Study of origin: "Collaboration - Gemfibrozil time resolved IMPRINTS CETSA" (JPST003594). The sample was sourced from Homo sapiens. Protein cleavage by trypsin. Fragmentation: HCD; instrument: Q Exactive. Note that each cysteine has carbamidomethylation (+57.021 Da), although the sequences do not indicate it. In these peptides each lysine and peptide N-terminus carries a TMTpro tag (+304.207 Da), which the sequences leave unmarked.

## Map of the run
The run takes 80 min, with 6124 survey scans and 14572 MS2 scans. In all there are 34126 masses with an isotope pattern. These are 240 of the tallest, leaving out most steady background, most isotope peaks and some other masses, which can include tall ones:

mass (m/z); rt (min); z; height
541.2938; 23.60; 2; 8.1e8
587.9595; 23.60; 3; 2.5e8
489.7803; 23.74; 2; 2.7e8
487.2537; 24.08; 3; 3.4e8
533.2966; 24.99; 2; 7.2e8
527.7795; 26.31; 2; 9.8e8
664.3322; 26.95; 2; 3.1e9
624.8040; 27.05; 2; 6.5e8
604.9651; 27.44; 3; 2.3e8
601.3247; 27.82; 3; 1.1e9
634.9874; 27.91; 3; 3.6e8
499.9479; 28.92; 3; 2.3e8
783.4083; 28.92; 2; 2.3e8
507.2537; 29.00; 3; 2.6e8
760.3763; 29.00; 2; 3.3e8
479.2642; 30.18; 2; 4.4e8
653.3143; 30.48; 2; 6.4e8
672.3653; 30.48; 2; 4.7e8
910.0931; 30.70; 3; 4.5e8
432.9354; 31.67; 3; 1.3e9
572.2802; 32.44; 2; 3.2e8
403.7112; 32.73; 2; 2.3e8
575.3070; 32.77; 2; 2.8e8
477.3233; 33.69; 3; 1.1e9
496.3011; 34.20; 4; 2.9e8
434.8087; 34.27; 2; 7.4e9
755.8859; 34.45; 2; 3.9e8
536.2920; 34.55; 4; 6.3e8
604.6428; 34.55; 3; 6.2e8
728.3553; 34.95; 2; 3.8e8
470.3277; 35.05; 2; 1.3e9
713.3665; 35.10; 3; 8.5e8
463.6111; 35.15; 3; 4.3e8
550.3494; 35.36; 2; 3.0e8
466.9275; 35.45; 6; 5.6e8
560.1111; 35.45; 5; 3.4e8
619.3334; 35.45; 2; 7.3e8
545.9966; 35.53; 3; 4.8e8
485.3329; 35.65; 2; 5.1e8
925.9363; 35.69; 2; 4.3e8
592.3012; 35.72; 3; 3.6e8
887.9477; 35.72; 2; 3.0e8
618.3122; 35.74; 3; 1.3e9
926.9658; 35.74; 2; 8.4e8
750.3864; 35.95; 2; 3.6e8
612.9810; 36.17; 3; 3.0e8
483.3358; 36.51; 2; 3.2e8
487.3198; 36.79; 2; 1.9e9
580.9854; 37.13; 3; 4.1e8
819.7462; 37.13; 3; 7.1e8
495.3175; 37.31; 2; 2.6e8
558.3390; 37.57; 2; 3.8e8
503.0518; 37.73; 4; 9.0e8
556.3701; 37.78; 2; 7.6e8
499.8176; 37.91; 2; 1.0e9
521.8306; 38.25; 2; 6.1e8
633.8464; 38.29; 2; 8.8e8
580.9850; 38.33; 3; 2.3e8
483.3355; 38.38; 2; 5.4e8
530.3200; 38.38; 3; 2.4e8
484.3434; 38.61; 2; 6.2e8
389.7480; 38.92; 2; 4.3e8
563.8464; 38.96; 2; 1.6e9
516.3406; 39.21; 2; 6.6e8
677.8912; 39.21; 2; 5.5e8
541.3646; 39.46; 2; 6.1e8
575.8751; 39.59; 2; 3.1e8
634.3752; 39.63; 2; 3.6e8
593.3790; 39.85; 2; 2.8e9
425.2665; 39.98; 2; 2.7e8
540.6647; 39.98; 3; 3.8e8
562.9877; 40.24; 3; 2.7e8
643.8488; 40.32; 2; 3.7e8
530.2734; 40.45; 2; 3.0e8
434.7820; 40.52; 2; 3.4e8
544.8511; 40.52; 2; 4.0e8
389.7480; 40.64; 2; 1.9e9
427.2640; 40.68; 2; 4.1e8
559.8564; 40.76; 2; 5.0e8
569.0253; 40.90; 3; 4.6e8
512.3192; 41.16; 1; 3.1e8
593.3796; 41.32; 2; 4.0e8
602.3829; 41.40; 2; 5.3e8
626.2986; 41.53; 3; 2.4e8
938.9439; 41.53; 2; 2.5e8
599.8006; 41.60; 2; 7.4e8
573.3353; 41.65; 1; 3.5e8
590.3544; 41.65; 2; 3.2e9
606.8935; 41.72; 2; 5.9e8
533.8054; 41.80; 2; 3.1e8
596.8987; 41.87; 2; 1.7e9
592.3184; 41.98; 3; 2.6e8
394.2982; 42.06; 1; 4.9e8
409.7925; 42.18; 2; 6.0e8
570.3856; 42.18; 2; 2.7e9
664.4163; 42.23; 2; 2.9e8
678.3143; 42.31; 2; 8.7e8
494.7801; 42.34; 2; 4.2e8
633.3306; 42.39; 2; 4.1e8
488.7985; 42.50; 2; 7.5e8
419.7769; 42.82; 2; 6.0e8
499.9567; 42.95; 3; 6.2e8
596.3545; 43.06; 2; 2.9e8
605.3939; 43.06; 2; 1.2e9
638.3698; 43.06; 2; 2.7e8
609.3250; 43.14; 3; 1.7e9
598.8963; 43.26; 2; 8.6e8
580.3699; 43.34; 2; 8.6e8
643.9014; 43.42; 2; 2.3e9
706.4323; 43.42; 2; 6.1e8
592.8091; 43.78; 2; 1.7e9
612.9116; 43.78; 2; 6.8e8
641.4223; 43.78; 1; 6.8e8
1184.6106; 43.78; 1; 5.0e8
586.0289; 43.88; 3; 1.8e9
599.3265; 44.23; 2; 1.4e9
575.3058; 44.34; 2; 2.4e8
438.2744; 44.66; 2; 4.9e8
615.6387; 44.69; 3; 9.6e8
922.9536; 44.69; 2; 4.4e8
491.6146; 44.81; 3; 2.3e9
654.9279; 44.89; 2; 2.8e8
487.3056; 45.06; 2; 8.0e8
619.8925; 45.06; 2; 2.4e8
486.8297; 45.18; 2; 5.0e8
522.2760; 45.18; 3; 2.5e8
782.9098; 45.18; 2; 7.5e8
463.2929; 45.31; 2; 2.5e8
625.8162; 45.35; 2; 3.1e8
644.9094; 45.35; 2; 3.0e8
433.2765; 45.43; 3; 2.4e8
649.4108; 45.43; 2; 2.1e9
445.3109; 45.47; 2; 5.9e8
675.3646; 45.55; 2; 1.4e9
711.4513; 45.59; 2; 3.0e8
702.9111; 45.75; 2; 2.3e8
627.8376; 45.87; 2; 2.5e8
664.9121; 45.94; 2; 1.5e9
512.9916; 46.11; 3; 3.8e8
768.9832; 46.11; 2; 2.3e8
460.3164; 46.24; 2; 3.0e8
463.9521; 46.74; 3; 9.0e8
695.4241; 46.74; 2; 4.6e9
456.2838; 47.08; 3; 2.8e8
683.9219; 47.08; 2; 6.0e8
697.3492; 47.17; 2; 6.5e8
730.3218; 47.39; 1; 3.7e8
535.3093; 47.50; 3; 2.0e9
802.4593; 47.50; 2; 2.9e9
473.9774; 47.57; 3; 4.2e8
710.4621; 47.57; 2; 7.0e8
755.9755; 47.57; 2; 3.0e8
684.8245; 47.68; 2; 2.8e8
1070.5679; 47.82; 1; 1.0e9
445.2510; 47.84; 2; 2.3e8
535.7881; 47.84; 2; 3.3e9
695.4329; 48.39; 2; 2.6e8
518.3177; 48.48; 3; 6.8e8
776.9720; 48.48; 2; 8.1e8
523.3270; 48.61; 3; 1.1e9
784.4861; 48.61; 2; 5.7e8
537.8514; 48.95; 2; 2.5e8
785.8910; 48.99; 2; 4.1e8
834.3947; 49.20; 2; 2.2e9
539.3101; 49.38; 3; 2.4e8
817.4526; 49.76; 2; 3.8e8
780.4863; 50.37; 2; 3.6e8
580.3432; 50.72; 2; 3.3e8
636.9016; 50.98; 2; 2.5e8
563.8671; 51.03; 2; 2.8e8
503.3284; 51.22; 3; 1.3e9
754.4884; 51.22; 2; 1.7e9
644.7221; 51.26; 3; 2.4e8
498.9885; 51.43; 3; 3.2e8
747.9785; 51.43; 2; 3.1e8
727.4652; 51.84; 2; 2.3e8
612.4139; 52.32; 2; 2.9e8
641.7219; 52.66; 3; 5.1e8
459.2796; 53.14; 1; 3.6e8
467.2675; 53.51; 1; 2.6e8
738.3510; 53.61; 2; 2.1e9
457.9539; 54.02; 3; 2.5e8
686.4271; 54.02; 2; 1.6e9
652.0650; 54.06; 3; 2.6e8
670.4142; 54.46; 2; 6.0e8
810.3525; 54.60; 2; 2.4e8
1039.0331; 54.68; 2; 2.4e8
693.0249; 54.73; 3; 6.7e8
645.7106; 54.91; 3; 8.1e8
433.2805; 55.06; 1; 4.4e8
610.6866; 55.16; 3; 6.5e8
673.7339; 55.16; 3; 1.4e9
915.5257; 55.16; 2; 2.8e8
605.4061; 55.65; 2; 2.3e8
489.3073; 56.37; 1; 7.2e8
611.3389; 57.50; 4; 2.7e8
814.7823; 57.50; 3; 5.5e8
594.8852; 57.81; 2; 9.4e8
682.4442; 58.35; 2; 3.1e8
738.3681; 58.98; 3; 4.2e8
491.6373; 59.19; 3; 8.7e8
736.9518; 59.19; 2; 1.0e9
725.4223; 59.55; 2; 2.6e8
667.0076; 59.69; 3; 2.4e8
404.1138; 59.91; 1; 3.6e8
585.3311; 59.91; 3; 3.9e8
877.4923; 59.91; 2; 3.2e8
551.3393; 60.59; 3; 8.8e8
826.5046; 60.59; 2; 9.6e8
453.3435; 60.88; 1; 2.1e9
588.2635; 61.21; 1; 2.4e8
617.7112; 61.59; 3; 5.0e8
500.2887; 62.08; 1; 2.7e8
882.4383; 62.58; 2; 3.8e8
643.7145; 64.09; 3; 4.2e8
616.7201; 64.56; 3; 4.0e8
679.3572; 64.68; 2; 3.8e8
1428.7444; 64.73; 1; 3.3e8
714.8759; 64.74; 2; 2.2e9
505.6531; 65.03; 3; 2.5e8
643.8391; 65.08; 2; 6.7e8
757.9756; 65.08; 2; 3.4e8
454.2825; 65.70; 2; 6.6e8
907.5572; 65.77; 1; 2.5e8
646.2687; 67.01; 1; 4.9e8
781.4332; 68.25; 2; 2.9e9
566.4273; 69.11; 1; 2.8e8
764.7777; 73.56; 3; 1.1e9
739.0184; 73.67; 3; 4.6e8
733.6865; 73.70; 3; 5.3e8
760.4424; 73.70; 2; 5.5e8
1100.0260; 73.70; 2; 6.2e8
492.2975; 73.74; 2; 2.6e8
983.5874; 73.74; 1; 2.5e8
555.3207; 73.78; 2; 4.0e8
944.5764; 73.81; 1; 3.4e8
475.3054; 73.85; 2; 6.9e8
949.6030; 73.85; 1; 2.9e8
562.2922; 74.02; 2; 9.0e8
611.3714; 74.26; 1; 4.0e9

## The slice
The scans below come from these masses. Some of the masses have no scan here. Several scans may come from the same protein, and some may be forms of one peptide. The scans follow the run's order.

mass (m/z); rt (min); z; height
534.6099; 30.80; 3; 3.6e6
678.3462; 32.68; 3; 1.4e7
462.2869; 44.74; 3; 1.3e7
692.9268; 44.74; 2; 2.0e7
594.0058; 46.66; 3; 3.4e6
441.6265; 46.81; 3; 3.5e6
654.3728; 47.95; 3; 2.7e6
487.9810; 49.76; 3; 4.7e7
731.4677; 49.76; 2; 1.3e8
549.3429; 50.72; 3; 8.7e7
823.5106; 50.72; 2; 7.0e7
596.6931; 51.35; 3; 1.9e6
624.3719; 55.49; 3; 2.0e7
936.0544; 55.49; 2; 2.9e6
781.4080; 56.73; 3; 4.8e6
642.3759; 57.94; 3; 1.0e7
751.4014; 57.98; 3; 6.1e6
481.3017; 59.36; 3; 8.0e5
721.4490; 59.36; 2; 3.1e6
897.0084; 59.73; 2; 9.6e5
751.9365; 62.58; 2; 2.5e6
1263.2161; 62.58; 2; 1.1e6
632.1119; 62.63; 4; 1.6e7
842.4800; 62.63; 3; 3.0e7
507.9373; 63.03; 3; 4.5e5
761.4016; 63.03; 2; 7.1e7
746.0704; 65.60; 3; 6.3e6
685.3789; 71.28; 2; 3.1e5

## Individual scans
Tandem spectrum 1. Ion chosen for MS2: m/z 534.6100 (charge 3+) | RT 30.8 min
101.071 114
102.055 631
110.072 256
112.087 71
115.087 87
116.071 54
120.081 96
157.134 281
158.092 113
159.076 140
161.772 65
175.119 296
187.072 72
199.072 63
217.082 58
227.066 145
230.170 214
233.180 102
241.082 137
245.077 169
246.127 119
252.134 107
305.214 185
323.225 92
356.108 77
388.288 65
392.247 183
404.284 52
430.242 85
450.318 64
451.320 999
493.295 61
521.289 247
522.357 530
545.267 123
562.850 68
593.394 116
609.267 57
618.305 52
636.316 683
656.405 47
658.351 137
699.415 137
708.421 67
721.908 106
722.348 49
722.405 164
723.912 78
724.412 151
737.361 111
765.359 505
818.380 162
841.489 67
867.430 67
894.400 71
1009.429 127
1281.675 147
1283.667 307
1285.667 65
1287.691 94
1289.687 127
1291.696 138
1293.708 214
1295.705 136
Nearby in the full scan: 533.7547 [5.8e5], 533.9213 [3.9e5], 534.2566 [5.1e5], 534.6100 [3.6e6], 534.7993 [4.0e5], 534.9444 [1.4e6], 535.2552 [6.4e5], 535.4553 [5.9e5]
Marked peaks: 451.320 -> y1 +K, 522.357 -> y2 +A, 593.394 -> y3 +A, 708.421 -> y4 +D, 392.247 -> b1 +S, 521.289 -> b2 +E, 636.316 -> b3 +D, 765.359 -> b4 +E, 894.400 -> b5 +E, 1009.429 -> b6 +D, 618.305 -> b3-H2O, 493.295 -> a2, 737.361 -> a4, 102.055 -> immonium E, 305.214 -> cleaved tag
Best hit: SEDEEDAAK - 0.99

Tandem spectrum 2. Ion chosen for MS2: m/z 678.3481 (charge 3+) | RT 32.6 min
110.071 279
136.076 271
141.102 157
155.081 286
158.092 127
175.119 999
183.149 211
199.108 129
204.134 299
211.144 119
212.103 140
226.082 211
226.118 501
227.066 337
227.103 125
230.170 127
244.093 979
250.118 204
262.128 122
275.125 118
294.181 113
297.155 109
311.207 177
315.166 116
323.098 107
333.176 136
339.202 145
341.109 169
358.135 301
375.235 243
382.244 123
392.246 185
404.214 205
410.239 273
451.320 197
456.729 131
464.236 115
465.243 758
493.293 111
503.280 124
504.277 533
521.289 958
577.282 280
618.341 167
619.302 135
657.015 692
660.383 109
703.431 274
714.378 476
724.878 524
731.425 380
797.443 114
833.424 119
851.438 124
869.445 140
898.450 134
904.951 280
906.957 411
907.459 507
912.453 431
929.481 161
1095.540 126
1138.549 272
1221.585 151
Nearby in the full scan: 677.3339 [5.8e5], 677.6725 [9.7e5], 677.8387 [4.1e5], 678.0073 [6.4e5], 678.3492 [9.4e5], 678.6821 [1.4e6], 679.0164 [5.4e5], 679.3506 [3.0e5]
Marked peaks: 175.119 -> y1 +R, 375.235 -> y3 +TV, 504.277 -> y4 +E, 619.302 -> y5 +D, 929.481 -> y8 +PGR, 465.243 -> y8++, 392.246 -> b1 +S, 521.289 -> b2 +E, 618.341 -> b3 +P, 731.425 -> b4 +I, 158.092 -> y1-NH3, 912.453 -> y8-NH3, 456.729 -> y8-NH3++, 1138.549 -> y10-NH3, 503.280 -> b2-H2O, 493.293 -> a2, 703.431 -> a4, 657.015 -> prec-CH4SO+++
Best hit: SEPIM[Oxidation]PEPGRDETVR - 0.99

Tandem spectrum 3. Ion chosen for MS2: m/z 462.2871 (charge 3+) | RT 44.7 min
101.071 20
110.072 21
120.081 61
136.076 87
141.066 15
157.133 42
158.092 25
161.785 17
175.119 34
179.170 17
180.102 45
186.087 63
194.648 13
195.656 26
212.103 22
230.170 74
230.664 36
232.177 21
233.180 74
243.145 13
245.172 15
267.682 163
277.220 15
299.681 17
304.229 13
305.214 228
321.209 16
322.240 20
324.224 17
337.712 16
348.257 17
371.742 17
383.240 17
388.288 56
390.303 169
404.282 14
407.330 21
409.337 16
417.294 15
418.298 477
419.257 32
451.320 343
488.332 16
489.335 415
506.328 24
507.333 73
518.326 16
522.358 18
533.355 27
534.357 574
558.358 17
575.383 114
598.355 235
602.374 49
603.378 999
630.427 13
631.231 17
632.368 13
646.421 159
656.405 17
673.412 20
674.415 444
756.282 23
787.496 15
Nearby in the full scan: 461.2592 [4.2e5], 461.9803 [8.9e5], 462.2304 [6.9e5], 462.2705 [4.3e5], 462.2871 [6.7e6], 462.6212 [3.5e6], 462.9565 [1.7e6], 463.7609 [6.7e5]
Marked peaks: 451.320 -> y1 +K, 598.355 -> y2 +M[Oxidation], 299.681 -> y2++, 418.298 -> b1 +I, 489.335 -> b2 +A, 603.378 -> b3 +N, 674.415 -> b4 +A, 787.496 -> b5 +I, 534.357 -> y2-CH4SO, 267.682 -> y2-CH4SO++, 656.405 -> b4-H2O, 390.303 -> a1, 575.383 -> a3, 646.421 -> a4, 158.092 -> int AN-CO, 186.087 -> int AN, 305.214 -> cleaved tag
Best hit: IANAIM[Oxidation]K - 0.99

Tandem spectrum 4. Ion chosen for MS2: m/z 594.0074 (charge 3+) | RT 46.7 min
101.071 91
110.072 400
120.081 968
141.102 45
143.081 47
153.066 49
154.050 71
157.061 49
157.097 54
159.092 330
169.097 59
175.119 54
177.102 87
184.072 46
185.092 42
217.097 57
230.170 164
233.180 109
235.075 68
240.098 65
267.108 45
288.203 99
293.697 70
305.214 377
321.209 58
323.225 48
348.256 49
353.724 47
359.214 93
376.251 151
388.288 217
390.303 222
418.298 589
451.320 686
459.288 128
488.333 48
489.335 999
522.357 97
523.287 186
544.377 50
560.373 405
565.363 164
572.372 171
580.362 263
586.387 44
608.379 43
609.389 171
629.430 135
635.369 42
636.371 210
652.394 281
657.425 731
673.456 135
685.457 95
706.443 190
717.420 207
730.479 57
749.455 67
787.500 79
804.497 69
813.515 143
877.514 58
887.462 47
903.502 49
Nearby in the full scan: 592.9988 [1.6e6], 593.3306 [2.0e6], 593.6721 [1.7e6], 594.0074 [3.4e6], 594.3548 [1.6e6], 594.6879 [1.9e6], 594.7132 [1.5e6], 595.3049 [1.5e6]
Marked peaks: 451.320 -> y1 +K, 580.362 -> y2 +E, 717.420 -> y3 +H, 359.214 -> y3++, 903.502 -> y4 +W, 376.251 -> b1 +A, 523.287 -> b2 +M[Oxidation], 636.371 -> b3 +L, 749.455 -> b4 +L, 877.514 -> b5 +Q, 459.288 -> b2-CH4SO, 572.372 -> b3-CH4SO, 685.457 -> b4-CH4SO, 813.515 -> b5-CH4SO, 348.256 -> a1, 608.379 -> a3, 101.071 -> immonium Q, 110.072 -> immonium H, 159.092 -> immonium W, 305.214 -> cleaved tag
Best hit: AM[Oxidation]LLQWHEK - 0.99

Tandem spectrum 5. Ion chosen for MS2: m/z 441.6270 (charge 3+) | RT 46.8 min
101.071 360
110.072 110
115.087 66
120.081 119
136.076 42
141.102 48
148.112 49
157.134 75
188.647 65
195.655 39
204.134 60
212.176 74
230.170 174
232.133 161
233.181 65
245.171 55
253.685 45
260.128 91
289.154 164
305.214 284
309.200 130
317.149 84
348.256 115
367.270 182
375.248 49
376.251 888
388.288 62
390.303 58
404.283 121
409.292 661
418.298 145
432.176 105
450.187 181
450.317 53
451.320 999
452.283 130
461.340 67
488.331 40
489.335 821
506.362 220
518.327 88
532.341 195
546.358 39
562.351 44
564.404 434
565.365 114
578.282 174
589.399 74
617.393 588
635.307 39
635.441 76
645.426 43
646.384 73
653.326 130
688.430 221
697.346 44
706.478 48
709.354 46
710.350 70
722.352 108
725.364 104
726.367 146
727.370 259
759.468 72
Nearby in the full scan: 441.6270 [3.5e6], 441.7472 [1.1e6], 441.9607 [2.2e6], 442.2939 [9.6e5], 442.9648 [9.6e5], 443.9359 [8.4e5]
Marked peaks: 451.320 -> y1 +K, 564.404 -> y2 +L, 635.441 -> y3 +A, 706.478 -> y4 +A, 376.251 -> b1 +A, 489.335 -> b2 +L, 617.393 -> b3 +Q, 688.430 -> b4 +A, 759.468 -> b5 +A, 348.256 -> a1, 461.340 -> a2, 589.399 -> a3, 101.071 -> immonium Q, 305.214 -> cleaved tag
Best hit: ALQAALK - 0.90

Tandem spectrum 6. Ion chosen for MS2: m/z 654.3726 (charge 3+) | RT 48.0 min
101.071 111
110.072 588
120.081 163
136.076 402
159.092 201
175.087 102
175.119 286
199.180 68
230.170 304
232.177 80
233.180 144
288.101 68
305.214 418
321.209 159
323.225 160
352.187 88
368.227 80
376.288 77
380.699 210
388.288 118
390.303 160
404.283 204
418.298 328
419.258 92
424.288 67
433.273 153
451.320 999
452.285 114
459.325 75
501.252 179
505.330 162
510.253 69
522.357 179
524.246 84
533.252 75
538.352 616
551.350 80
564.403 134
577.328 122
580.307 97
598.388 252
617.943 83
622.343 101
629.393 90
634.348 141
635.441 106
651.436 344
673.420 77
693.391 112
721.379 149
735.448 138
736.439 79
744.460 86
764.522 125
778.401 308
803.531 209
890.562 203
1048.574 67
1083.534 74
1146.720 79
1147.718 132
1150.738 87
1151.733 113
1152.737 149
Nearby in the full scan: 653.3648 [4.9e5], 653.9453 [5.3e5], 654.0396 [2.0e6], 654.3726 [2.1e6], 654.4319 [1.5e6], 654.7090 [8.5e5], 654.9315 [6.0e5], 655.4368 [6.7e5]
Marked peaks: 451.320 -> y1 +K, 598.388 -> y2 +F, 735.448 -> y3 +H, 368.227 -> y3++, 433.273 -> b1 +Q, 580.307 -> b2 +M[Oxidation], 693.391 -> b3 +L, 629.393 -> b3-CH4SO, 1048.574 -> b7-CH4SO, 101.071 -> immonium Q, 110.072 -> immonium H, 120.081 -> immonium F, 136.076 -> immonium Y, 305.214 -> cleaved tag
Best hit: QM[Oxidation]LYQAGLHFK with an M+1 precursor - 0.99

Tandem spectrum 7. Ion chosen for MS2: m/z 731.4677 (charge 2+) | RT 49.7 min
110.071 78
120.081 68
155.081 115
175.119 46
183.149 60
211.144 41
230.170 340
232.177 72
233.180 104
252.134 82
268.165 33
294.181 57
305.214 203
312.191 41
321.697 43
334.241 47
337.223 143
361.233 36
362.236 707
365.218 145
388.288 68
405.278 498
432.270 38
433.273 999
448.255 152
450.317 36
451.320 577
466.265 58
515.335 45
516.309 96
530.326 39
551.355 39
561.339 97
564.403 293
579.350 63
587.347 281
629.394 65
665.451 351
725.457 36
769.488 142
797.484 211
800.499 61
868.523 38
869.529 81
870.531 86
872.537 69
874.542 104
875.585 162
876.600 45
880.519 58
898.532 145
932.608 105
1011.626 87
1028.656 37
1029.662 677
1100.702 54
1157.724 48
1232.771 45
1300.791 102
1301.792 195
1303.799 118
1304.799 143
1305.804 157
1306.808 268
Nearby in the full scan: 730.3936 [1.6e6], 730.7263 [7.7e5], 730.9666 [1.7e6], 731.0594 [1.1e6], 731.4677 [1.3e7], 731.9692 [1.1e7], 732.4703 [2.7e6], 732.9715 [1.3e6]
Marked peaks: 451.320 -> y1 +K, 564.403 -> y2 +L, 665.451 -> y3 +T, 875.585 -> y5 +PL, 932.608 -> y6 +G, 1029.662 -> y7 +P, 515.335 -> y7++, 1100.702 -> y8 +A, 362.236 -> b1 +G, 433.273 -> b2 +A, 530.326 -> b3 +P, 587.347 -> b4 +G, 797.484 -> b6 +PL, 898.532 -> b7 +T, 880.519 -> b7-H2O, 334.241 -> a1, 405.278 -> a2, 769.488 -> a6, 870.531 -> a7, 155.081 -> int PG, 183.149 -> int PL-CO, 211.144 -> int PL, 252.134 -> int PGP, 268.165 -> int GPL, 294.181 -> int PLT-H2O, 312.191 -> int PLT, 365.218 -> int PGPL, 466.265 -> int PGPLT, 579.350 -> int PGPLTL, 305.214 -> cleaved tag
Best hit: GAPGPLTLK - 0.99

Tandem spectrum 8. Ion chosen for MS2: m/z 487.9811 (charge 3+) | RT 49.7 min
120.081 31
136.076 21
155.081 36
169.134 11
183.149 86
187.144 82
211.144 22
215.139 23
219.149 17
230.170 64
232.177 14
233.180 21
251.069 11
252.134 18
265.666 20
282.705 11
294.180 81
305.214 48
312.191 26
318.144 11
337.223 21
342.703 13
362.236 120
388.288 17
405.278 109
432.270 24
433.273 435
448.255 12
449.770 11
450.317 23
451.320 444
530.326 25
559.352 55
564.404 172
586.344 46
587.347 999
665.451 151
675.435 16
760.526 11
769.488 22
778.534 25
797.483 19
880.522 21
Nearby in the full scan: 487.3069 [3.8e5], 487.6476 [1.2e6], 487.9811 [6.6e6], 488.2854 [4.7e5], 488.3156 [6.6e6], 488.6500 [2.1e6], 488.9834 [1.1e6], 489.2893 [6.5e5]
The same neutral mass as scan 7, at another charge and at about the same time. Shared peaks include scan 7's b1, b2, b3, b4, b6, y1, y2 and y3.
Marked peaks: 451.320 -> y1 +K, 564.404 -> y2 +L, 282.705 -> y2++, 665.451 -> y3 +T, 778.534 -> y4 +L, 362.236 -> b1 +G, 433.273 -> b2 +A, 530.326 -> b3 +P, 587.347 -> b4 +G, 797.483 -> b6 +PL, 760.526 -> y4-H2O, 880.522 -> b7-H2O, 405.278 -> a2, 559.352 -> a4, 769.488 -> a6, 155.081 -> int PG, 183.149 -> int PL-CO, 187.144 -> int LT-CO, 211.144 -> int PL, 215.139 -> int LT, 252.134 -> int PGP, 294.180 -> int PLT-H2O, 312.191 -> int PLT, 305.214 -> cleaved tag
Best hit: GAPGPLTLK - 0.99

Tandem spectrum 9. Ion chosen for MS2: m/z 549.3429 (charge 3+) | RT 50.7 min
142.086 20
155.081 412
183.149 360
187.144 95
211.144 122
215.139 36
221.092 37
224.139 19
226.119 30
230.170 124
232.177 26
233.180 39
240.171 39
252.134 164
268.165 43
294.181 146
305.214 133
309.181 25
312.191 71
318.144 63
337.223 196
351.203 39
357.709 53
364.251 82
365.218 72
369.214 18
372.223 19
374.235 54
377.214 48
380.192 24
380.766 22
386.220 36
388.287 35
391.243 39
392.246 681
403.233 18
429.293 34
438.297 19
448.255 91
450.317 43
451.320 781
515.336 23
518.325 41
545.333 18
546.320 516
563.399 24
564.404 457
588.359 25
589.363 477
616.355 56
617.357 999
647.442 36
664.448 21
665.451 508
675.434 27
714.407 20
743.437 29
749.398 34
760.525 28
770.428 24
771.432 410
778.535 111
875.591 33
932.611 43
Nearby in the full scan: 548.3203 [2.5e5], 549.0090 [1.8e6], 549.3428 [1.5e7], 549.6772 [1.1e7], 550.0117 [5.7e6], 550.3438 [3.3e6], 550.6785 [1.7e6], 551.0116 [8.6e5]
Against scan 8, this peptide measures about 184.09 Da heavier. Recurring here: scan 8's y1, y2, y3 and y4. Moved by the same mass: that scan's b1 to 546.320 (b3 here), b2 to 617.357 (b4 here), b3 to 714.407 (b5 here), b4 to 771.432 (b6 here).
Marked peaks: 451.320 -> y1 +K, 564.404 -> y2 +L, 665.451 -> y3 +T, 778.535 -> y4 +L, 875.591 -> y5 +P, 438.297 -> y5++, 932.611 -> y6 +G, 515.336 -> y7++ +P, 392.246 -> b1 +S, 546.320 -> b3 +PG, 617.357 -> b4 +A, 714.407 -> b5 +P, 771.432 -> b6 +G, 647.442 -> y3-H2O, 760.525 -> y4-H2O, 380.766 -> y4-H2O++, 429.293 -> y5-H2O++, 364.251 -> a1, 518.325 -> a3, 589.363 -> a4, 743.437 -> a6, 155.081 -> int PG, 183.149 -> int PL-CO, 187.144 -> int LT-CO, 211.144 -> int PL, 215.139 -> int LT, 226.119 -> int PGA, 252.134 -> int PGP, 268.165 -> int GPL, 294.181 -> int PLT-H2O, 312.191 -> int PLT, 365.218 -> int PGPL, 369.214 -> int GPLT, 380.192 -> int PGAPG, 305.214 -> cleaved tag
Best hit: SPGAPGPLTLK - 0.99

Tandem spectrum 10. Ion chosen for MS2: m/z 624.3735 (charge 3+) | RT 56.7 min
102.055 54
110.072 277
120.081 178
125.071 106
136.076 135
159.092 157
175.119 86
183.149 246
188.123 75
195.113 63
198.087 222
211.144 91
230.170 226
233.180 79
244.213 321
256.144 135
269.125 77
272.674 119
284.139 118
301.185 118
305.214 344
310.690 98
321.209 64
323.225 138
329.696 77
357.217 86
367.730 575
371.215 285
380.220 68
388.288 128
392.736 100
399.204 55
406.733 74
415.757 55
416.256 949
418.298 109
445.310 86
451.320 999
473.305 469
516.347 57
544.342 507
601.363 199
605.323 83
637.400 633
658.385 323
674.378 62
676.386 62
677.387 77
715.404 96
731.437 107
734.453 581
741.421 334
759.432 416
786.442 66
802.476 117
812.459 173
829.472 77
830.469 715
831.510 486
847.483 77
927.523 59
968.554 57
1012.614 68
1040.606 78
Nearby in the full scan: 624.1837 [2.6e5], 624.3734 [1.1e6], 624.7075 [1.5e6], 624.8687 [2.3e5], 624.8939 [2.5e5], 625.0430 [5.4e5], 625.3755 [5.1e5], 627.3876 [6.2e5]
Marked peaks: 451.320 -> y1 +K, 637.400 -> y2 +W, 734.453 -> y3 +P, 367.730 -> y3++, 831.510 -> y4 +P, 416.256 -> y4++, 473.305 -> b2 +PA, 544.342 -> b3 +A, 601.363 -> b4 +G, 658.385 -> b5 +G, 759.432 -> b6 +T, 830.469 -> b7 +A, 927.523 -> b8 +P, 1040.606 -> b9 +L, 310.690 -> y2-NH3++, 741.421 -> b6-H2O, 812.459 -> b7-H2O, 445.310 -> a2, 516.347 -> a3, 731.437 -> a6, 802.476 -> a7, 1012.614 -> a9, 183.149 -> int PL-CO, 195.113 -> int PP, 211.144 -> int PL, 256.144 -> int PW-CO, 284.139 -> int PW, 159.092 -> immonium W, 305.214 -> cleaved tag
Best hit: PAAGGTAPLPPWK - 0.99

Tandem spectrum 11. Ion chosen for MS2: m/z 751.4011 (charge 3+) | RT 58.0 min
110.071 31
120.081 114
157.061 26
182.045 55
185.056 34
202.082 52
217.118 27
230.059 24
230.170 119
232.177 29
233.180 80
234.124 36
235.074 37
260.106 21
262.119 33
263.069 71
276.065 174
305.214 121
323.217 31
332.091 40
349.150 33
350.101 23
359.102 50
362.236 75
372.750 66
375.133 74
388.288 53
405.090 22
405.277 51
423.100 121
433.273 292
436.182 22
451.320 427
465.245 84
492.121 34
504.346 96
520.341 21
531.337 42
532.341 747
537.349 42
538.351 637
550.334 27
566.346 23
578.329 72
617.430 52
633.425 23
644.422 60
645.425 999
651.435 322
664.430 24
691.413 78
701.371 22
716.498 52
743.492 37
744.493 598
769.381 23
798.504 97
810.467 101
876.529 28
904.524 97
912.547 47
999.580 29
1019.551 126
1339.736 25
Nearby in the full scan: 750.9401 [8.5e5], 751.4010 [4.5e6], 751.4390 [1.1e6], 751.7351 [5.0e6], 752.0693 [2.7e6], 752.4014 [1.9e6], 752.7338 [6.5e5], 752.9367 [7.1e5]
Marked peaks: 451.320 -> y1 +K, 538.351 -> y2 +S, 651.435 -> y3 +L, 798.504 -> y4 +F, 912.547 -> y5 +N, 999.580 -> y6 +S, 362.236 -> b1 +G, 433.273 -> b2 +A, 532.341 -> b3 +V, 645.425 -> b4 +L, 744.493 -> b5 +V, 904.524 -> b6 +C, 1019.551 -> b7 +D, 520.341 -> y2-H2O, 633.425 -> y3-H2O, 405.277 -> a2, 504.346 -> a3, 617.430 -> a4, 716.498 -> a5, 876.529 -> a6, 202.082 -> int SN, 234.124 -> int NF-CO, 235.074 -> int M[Oxidation]S, 260.106 -> int VC, 262.119 -> int NF, 263.069 -> int DM[Oxidation], 276.065 -> int CD, 332.091 -> int DM[Oxidation]S-H2O, 349.150 -> int SNF, 350.101 -> int DM[Oxidation]S, 375.133 -> int VCD, 423.100 -> int CDM[Oxidation], 436.182 -> int SSNF, 120.081 -> immonium F, 305.214 -> cleaved tag
Best hit: GAVLVCDM[Oxidation]SSNFLSK - 0.99

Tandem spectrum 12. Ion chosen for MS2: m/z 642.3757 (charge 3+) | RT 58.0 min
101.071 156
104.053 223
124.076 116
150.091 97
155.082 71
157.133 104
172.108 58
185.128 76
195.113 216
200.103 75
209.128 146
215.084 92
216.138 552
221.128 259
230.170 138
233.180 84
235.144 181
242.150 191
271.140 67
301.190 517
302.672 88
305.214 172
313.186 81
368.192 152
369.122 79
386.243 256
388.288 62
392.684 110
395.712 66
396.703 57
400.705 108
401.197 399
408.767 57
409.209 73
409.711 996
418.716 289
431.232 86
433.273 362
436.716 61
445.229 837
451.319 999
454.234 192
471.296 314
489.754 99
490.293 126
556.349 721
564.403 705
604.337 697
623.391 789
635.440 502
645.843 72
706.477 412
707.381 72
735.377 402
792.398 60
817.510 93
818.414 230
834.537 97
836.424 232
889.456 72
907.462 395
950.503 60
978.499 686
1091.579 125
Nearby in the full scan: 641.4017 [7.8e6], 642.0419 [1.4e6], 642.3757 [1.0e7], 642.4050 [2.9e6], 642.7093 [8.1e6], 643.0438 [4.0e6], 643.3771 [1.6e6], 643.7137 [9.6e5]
Relative to scan 5, this peptide measures about 602.25 Da heavier. Recurring here: that scan's y1, y2, y3 and y4. Moved by the same mass: that scan's b1 to 978.499 (b7 here), b2 to 1091.579 (b8 here).
Marked peaks: 451.319 -> y1 +K, 564.403 -> y2 +L, 635.440 -> y3 +A, 706.477 -> y4 +A, 834.537 -> y5 +Q, 433.273 -> b1 +Q, 490.293 -> b2 +G, 604.337 -> b3 +N, 735.377 -> b4 +M, 836.424 -> b5 +T, 907.462 -> b6 +A, 978.499 -> b7 +A, 1091.579 -> b8 +L, 817.510 -> y5-NH3, 818.414 -> b5-H2O, 889.456 -> b6-H2O, 707.381 -> a4, 950.503 -> a7, 271.140 -> int QAA, 313.186 -> int ALQ, 101.071 -> immonium Q, 104.053 -> immonium M, 305.214 -> cleaved tag
Best hit: QGNMTAALQAALK - 0.99

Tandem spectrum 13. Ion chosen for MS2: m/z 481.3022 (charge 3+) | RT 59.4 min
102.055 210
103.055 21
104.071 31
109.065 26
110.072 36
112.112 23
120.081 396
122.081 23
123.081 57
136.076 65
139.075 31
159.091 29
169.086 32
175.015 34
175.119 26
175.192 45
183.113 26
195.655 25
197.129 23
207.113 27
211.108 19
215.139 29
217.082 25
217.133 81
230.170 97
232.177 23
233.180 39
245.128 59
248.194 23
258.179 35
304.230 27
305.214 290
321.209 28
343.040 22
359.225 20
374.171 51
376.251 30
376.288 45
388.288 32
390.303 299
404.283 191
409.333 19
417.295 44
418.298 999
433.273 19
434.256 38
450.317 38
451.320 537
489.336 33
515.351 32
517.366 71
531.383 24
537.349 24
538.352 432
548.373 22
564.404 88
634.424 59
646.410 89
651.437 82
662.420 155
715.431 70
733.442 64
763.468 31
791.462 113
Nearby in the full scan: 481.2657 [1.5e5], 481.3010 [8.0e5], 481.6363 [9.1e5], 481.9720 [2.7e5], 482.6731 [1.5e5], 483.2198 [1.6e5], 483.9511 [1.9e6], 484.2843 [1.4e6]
Marked peaks: 451.320 -> y1 +K, 538.352 -> y2 +S, 651.437 -> y3 +I, 418.298 -> b1 +I, 515.351 -> b2 +P, 662.420 -> b3 +F, 791.462 -> b4 +E, 390.303 -> a1, 634.424 -> a3, 763.468 -> a4, 217.133 -> int PF-CO, 245.128 -> int PF, 374.171 -> int PFE, 102.055 -> immonium E, 120.081 -> immonium F, 305.214 -> cleaved tag
Best hit: IPFEISK - 0.98

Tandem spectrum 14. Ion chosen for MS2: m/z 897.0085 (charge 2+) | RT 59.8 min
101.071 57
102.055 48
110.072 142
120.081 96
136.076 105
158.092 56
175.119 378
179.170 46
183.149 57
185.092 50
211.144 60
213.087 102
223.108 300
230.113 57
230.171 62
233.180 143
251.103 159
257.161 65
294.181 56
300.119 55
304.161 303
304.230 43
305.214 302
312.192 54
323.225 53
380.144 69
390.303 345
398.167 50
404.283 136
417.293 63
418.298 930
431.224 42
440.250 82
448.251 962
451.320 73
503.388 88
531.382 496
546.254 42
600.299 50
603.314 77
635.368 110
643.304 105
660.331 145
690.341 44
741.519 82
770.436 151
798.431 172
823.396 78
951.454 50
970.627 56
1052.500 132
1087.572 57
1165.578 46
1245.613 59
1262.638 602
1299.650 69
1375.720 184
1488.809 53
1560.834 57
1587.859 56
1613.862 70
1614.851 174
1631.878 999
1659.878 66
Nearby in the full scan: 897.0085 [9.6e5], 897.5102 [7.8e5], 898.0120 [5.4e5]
Marked peaks: 175.119 -> y1 +R, 448.251 -> y4 +SSV, 660.331 -> y6 +PD, 823.396 -> y7 +Y, 951.454 -> y8 +Q, 1052.500 -> y9 +T, 1165.578 -> y10 +L, 1262.638 -> y11 +P, 1375.720 -> y12 +L, 418.298 -> b1 +L, 531.382 -> b2 +L, 741.519 -> b4 +PL, 970.627 -> b6 +TQ, 158.092 -> y1-NH3, 257.161 -> y2-NH3, 431.224 -> y4-NH3, 546.254 -> y5-NH3, 643.304 -> y6-NH3, 1245.613 -> y11-NH3, 390.303 -> a1, 503.388 -> a2, 183.149 -> int LP-CO, 185.092 -> int PD-CO, 211.144 -> int LP, 213.087 -> int PD, 230.113 -> int TQ, 294.181 -> int PLT-H2O, 300.119 -> int PDS, 312.192 -> int PLT, 440.250 -> int PLTQ, 603.314 -> int PLTQY, 101.071 -> immonium Q, 136.076 -> immonium Y, 305.214 -> cleaved tag
Best hit: LLPLTQYPDSSVR - 0.99

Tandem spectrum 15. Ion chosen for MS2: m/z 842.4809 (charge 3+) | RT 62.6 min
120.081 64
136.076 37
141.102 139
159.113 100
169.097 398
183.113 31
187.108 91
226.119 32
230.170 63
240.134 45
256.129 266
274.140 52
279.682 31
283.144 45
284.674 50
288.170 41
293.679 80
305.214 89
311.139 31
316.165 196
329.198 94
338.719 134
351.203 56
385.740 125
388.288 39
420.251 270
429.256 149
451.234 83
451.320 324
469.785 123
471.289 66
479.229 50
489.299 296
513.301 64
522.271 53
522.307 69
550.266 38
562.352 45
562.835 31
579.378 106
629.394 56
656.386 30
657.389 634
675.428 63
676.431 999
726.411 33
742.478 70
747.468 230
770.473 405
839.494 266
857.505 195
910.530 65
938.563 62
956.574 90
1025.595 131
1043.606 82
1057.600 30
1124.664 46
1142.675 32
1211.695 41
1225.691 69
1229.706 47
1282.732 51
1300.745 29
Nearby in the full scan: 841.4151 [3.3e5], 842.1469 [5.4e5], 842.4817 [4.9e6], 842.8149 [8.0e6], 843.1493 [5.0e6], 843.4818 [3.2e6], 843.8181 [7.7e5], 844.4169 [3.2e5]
Marked peaks: 451.320 -> y1 +K, 579.378 -> y2 +Q, 676.431 -> y3 +P, 338.719 -> y3++, 747.468 -> y4 +A, 910.530 -> y5 +Y, 1057.600 -> y6 +F, 1225.691 -> y8 +PA, 489.299 -> b2 +PS, 657.389 -> b4 +PA, 770.473 -> b5 +I, 857.505 -> b6 +S, 956.574 -> b7 +V, 1043.606 -> b8 +S, 1142.675 -> b9 +V, 1229.706 -> b10 +S, 1300.745 -> b11 +A, 562.352 -> y2-NH3, 471.289 -> b2-H2O, 839.494 -> b6-H2O, 938.563 -> b7-H2O, 1025.595 -> b8-H2O, 1124.664 -> b9-H2O, 1211.695 -> b10-H2O, 1282.732 -> b11-H2O, 629.394 -> a4, 742.478 -> a5, 141.102 -> int PA-CO, 159.113 -> int SV-CO, 169.097 -> int PA, 187.108 -> int SV, 226.119 -> int PQ, 240.134 -> int APA, 256.129 -> int SPA, 274.140 -> int SVS, 283.144 -> int FY-CO, 311.139 -> int FY, 316.165 -> int PAF, 479.229 -> int PAFY, 550.266 -> int PAFYA, 120.081 -> immonium F, 136.076 -> immonium Y, 305.214 -> cleaved tag
Best hit: PSPAISVSVSAPAFYAPQK - 0.99

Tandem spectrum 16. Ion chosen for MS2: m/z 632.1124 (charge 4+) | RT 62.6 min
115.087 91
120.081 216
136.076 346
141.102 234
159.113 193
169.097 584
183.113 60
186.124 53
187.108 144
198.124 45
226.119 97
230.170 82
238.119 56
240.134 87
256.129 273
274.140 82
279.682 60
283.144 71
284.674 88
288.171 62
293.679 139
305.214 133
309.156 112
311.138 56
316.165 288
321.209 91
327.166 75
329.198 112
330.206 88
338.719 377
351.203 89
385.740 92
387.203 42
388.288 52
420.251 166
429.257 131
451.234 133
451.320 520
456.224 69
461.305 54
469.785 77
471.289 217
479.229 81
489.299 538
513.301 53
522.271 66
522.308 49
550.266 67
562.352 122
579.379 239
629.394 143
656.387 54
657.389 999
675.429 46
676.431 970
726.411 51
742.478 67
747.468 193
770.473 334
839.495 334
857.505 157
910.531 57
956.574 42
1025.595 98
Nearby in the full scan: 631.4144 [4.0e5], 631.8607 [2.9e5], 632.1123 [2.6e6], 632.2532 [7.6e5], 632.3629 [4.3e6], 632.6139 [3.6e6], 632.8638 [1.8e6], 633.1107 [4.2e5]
The same neutral mass as scan 15, at another charge and at about the same time. The peaks in common include scan 15's b6, b7, y1, y2, y3, y3++, y4 and y5.
Marked peaks: 451.320 -> y1 +K, 579.379 -> y2 +Q, 676.431 -> y3 +P, 338.719 -> y3++, 747.468 -> y4 +A, 910.531 -> y5 +Y, 489.299 -> b2 +PS, 657.389 -> b4 +PA, 770.473 -> b5 +I, 857.505 -> b6 +S, 956.574 -> b7 +V, 562.352 -> y2-NH3, 330.206 -> y3-NH3++, 471.289 -> b2-H2O, 839.495 -> b6-H2O, 1025.595 -> b8-H2O, 461.305 -> a2, 629.394 -> a4, 742.478 -> a5, 141.102 -> int PA-CO, 159.113 -> int SV-CO, 169.097 -> int PA, 187.108 -> int SV, 198.124 -> int PQ-CO, 226.119 -> int PQ, 238.119 -> int SPA-H2O, 240.134 -> int APA, 256.129 -> int SPA, 274.140 -> int SVS, 283.144 -> int FY-CO, 311.138 -> int FY, 316.165 -> int PAF, 327.166 -> int SAPA, 387.203 -> int APAF, 479.229 -> int PAFY, 550.266 -> int PAFYA, 120.081 -> immonium F, 136.076 -> immonium Y, 305.214 -> cleaved tag
Best hit: PSPAISVSVSAPAFYAPQK - 0.99

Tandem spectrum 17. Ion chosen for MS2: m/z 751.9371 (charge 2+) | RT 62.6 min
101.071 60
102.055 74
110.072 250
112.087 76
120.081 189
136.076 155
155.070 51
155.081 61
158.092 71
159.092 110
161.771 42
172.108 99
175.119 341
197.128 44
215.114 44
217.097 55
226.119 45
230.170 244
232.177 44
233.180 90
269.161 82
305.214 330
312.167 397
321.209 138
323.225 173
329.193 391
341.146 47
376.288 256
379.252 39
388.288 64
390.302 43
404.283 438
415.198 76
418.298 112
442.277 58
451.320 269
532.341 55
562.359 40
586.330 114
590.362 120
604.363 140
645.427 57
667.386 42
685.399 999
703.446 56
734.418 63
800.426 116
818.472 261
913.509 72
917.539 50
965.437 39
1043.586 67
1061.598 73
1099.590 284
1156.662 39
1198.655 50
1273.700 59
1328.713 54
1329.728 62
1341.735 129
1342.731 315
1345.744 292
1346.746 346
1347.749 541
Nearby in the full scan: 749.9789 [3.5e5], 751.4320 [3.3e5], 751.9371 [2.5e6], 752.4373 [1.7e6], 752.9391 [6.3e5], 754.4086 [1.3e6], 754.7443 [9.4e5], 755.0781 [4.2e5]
Marked peaks: 175.119 -> y1 +R, 329.193 -> y3 +PG, 442.277 -> y4 +I, 586.330 -> y6 +GS, 685.399 -> y7 +V, 800.426 -> y8 +D, 913.509 -> y9 +L, 1099.590 -> y10 +W, 404.283 -> b1 +V, 590.362 -> b2 +W, 703.446 -> b3 +L, 818.472 -> b4 +D, 917.539 -> b5 +V, 1061.598 -> b7 +GS, 158.092 -> y1-NH3, 215.114 -> y2-NH3, 312.167 -> y3-NH3, 667.386 -> y7-H2O, 1043.586 -> b7-H2O, 1156.662 -> b8-H2O, 376.288 -> a1, 155.081 -> int PG, 415.198 -> int WLD, 112.087 -> immonium R-NH3, 159.092 -> immonium W, 305.214 -> cleaved tag
Best hit: VWLDVGSIPGR - 0.99

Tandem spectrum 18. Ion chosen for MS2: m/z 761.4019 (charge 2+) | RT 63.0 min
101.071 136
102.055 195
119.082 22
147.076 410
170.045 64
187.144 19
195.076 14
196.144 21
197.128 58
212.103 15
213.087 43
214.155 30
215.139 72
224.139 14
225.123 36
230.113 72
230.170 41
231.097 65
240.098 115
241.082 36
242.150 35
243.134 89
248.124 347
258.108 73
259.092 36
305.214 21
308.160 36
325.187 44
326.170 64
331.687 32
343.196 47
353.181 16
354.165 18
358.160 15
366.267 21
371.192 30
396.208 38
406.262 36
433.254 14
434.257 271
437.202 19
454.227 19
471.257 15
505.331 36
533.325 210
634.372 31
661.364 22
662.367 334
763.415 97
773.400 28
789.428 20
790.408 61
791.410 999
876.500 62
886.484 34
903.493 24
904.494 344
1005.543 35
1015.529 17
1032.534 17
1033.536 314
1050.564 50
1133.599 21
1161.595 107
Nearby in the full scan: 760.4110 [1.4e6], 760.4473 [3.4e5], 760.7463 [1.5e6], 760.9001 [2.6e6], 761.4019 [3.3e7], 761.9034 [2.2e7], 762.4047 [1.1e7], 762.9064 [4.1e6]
Marked peaks: 147.076 -> y1 +Q, 248.124 -> y2 +T, 434.257 -> b1 +E, 533.325 -> b2 +V, 662.367 -> b3 +E, 791.410 -> b4 +E, 904.494 -> b5 +L, 1033.536 -> b6 +E, 1161.595 -> b7 +Q, 230.113 -> y2-H2O, 231.097 -> y2-NH3, 343.196 -> y3-H2O, 471.257 -> y4-H2O, 773.400 -> b4-H2O, 886.484 -> b5-H2O, 1015.529 -> b6-H2O, 406.262 -> a1, 505.331 -> a2, 634.372 -> a3, 763.415 -> a4, 876.500 -> a5, 1005.543 -> a6, 1133.599 -> a7, 187.144 -> int LT-CO, 197.128 -> int LT-H2O, 214.155 -> int QL-CO, 215.139 -> int LT, 225.123 -> int EL-H2O, 240.098 -> int EQ-H2O, 241.082 -> int EE-H2O, 242.150 -> int QL, 243.134 -> int EL, 258.108 -> int EQ, 259.092 -> int EE, 353.181 -> int LEQ-H2O, 358.160 -> int VEE, 371.192 -> int LEQ, 101.071 -> immonium Q, 102.055 -> immonium E, 305.214 -> cleaved tag
Best hit: EVEELEQLTQ - 0.99

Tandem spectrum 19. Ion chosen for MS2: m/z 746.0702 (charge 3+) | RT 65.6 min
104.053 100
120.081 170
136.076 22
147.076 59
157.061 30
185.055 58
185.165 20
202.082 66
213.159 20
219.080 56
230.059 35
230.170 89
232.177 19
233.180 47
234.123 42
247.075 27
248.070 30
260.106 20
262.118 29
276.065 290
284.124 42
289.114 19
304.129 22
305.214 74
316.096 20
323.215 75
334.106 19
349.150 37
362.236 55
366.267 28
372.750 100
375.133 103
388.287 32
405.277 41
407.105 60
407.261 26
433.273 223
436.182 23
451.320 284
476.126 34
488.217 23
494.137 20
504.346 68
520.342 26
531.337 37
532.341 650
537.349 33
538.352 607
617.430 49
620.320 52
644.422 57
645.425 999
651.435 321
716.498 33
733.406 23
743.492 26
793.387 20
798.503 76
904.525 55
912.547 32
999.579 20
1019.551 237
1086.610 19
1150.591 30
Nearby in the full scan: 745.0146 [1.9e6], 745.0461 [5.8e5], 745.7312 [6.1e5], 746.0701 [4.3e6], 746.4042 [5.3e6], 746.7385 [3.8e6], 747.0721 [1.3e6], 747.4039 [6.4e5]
Compared with scan 11, the neutral mass is about 15.99 Da lighter. Shared peaks include scan 11's b6, b7, y1, y2, y3, y4, y5 and y6.
Marked peaks: 451.320 -> y1 +K, 538.352 -> y2 +S, 651.435 -> y3 +L, 798.503 -> y4 +F, 912.547 -> y5 +N, 999.579 -> y6 +S, 1086.610 -> y7 +S, 362.236 -> b1 +G, 433.273 -> b2 +A, 532.341 -> b3 +V, 645.425 -> b4 +L, 904.525 -> b6 +VC, 1019.551 -> b7 +D, 1150.591 -> b8 +M, 520.342 -> y2-H2O, 405.277 -> a2, 504.346 -> a3, 617.430 -> a4, 185.165 -> int VL-CO, 202.082 -> int SN, 213.159 -> int VL, 219.080 -> int MS, 234.123 -> int NF-CO, 247.075 -> int DM, 248.070 -> int CD-CO, 260.106 -> int VC, 262.118 -> int NF, 276.065 -> int CD, 289.114 -> int SSN, 316.096 -> int DMS-H2O, 334.106 -> int DMS, 349.150 -> int SNF, 375.133 -> int VCD, 407.105 -> int CDM, 436.182 -> int SSNF, 488.217 -> int LVCD, 494.137 -> int CDMS, 104.053 -> immonium M, 120.081 -> immonium F, 305.214 -> cleaved tag
Best hit: GAVLVCDMSSNFLSK - 0.99

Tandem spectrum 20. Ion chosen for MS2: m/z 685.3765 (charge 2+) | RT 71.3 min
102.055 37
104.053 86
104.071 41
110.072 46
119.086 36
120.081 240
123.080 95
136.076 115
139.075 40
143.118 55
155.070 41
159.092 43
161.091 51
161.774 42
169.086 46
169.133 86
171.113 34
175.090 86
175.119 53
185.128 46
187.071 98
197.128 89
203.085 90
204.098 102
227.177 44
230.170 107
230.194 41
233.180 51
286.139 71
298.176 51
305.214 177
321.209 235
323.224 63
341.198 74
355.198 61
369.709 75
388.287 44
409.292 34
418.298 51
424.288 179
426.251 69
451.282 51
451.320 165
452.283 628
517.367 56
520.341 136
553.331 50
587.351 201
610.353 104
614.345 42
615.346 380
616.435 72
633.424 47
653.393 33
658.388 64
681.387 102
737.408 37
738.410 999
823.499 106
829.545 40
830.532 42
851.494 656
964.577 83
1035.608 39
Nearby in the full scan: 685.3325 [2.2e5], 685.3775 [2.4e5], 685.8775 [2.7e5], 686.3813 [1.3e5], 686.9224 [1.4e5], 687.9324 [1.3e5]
Marked peaks: 204.098 -> y2 +AN, 452.283 -> b1 +F, 553.331 -> b2 +T, 610.353 -> b3 +G, 681.387 -> b4 +A, 738.410 -> b5 +G, 851.494 -> b6 +I, 964.577 -> b7 +L, 1035.608 -> b8 +A, 187.071 -> y2-NH3, 424.288 -> a1, 653.393 -> a4, 823.499 -> a6, 143.118 -> int GI-CO, 171.113 -> int GI, 175.090 -> int AM-CO, 185.128 -> int LA, 203.085 -> int AM, 227.177 -> int IL, 104.053 -> immonium M, 120.081 -> immonium F, 305.214 -> cleaved tag
Best hit: FTGAGILAMAN - 0.99

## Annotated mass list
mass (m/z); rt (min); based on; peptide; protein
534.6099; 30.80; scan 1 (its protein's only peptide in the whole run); SEDEEDAAK; RTCA (rests on one peptide)
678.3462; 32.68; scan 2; SEPIM[Oxidation]PEPGRDETVR; ZYX
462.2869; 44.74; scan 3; IANAIM[Oxidation]K; FH
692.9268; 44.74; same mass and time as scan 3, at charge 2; IANAIM[Oxidation]K; FH
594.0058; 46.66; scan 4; AM[Oxidation]LLQWHEK; ARPC5
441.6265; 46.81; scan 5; ALQAALK; ARPC5 (or a close relative)
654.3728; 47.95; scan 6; QM[Oxidation]LYQAGLHFK with an M+1 precursor; MANBA
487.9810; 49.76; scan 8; GAPGPLTLK; ZYX
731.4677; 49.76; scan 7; GAPGPLTLK; ZYX
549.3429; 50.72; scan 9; SPGAPGPLTLK; ZYX
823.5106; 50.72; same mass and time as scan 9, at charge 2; SPGAPGPLTLK; ZYX
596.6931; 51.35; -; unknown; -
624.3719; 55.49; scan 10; PAAGGTAPLPPWK; ZYX
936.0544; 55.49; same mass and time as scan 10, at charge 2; PAAGGTAPLPPWK; ZYX
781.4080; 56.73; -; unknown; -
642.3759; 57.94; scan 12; QGNMTAALQAALK; ARPC5
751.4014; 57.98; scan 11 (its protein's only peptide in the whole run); GAVLVCDM[Oxidation]SSNFLSK; PSAT1 (rests on one peptide)
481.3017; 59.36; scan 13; IPFEISK; MANBA
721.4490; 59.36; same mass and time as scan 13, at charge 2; IPFEISK; MANBA
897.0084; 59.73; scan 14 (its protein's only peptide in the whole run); LLPLTQYPDSSVR; HGH1 (rests on one peptide)
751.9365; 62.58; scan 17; VWLDVGSIPGR; MANBA
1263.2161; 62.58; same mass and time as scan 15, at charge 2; PSPAISVSVSAPAFYAPQK; ZYX
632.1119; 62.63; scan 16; PSPAISVSVSAPAFYAPQK; ZYX
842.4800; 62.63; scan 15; PSPAISVSVSAPAFYAPQK; ZYX
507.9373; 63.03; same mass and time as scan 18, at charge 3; EVEELEQLTQ; ZYX
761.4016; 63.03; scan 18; EVEELEQLTQ; ZYX
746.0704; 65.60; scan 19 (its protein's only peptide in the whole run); GAVLVCDMSSNFLSK; PSAT1 (rests on one peptide)
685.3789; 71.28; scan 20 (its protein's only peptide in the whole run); FTGAGILAMAN; PPIL1 (rests on one peptide)

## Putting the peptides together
- Scans 2, 7, 8, 9, 10, 15, 16 and 18: 6 peptides of Zyxin (ZYX, Q15942). These scans cover residues 6-24, 189-201, 344-364 and 508-522 of its 572 residues.
- Scans 4, 5 and 12: 3 peptides of Actin-related protein 2/3 complex subunit 5 (ARPC5, O15511). These scans cover residues 48-60 and 123-131 of its 151 residues. 1 of the peptides could also come from a close relative.
- Scans 6, 13 and 17: 3 peptides of Beta-mannosidase (MANBA, O00462). These scans cover residues 86-92, 594-604 and 828-838 of its 879 residues.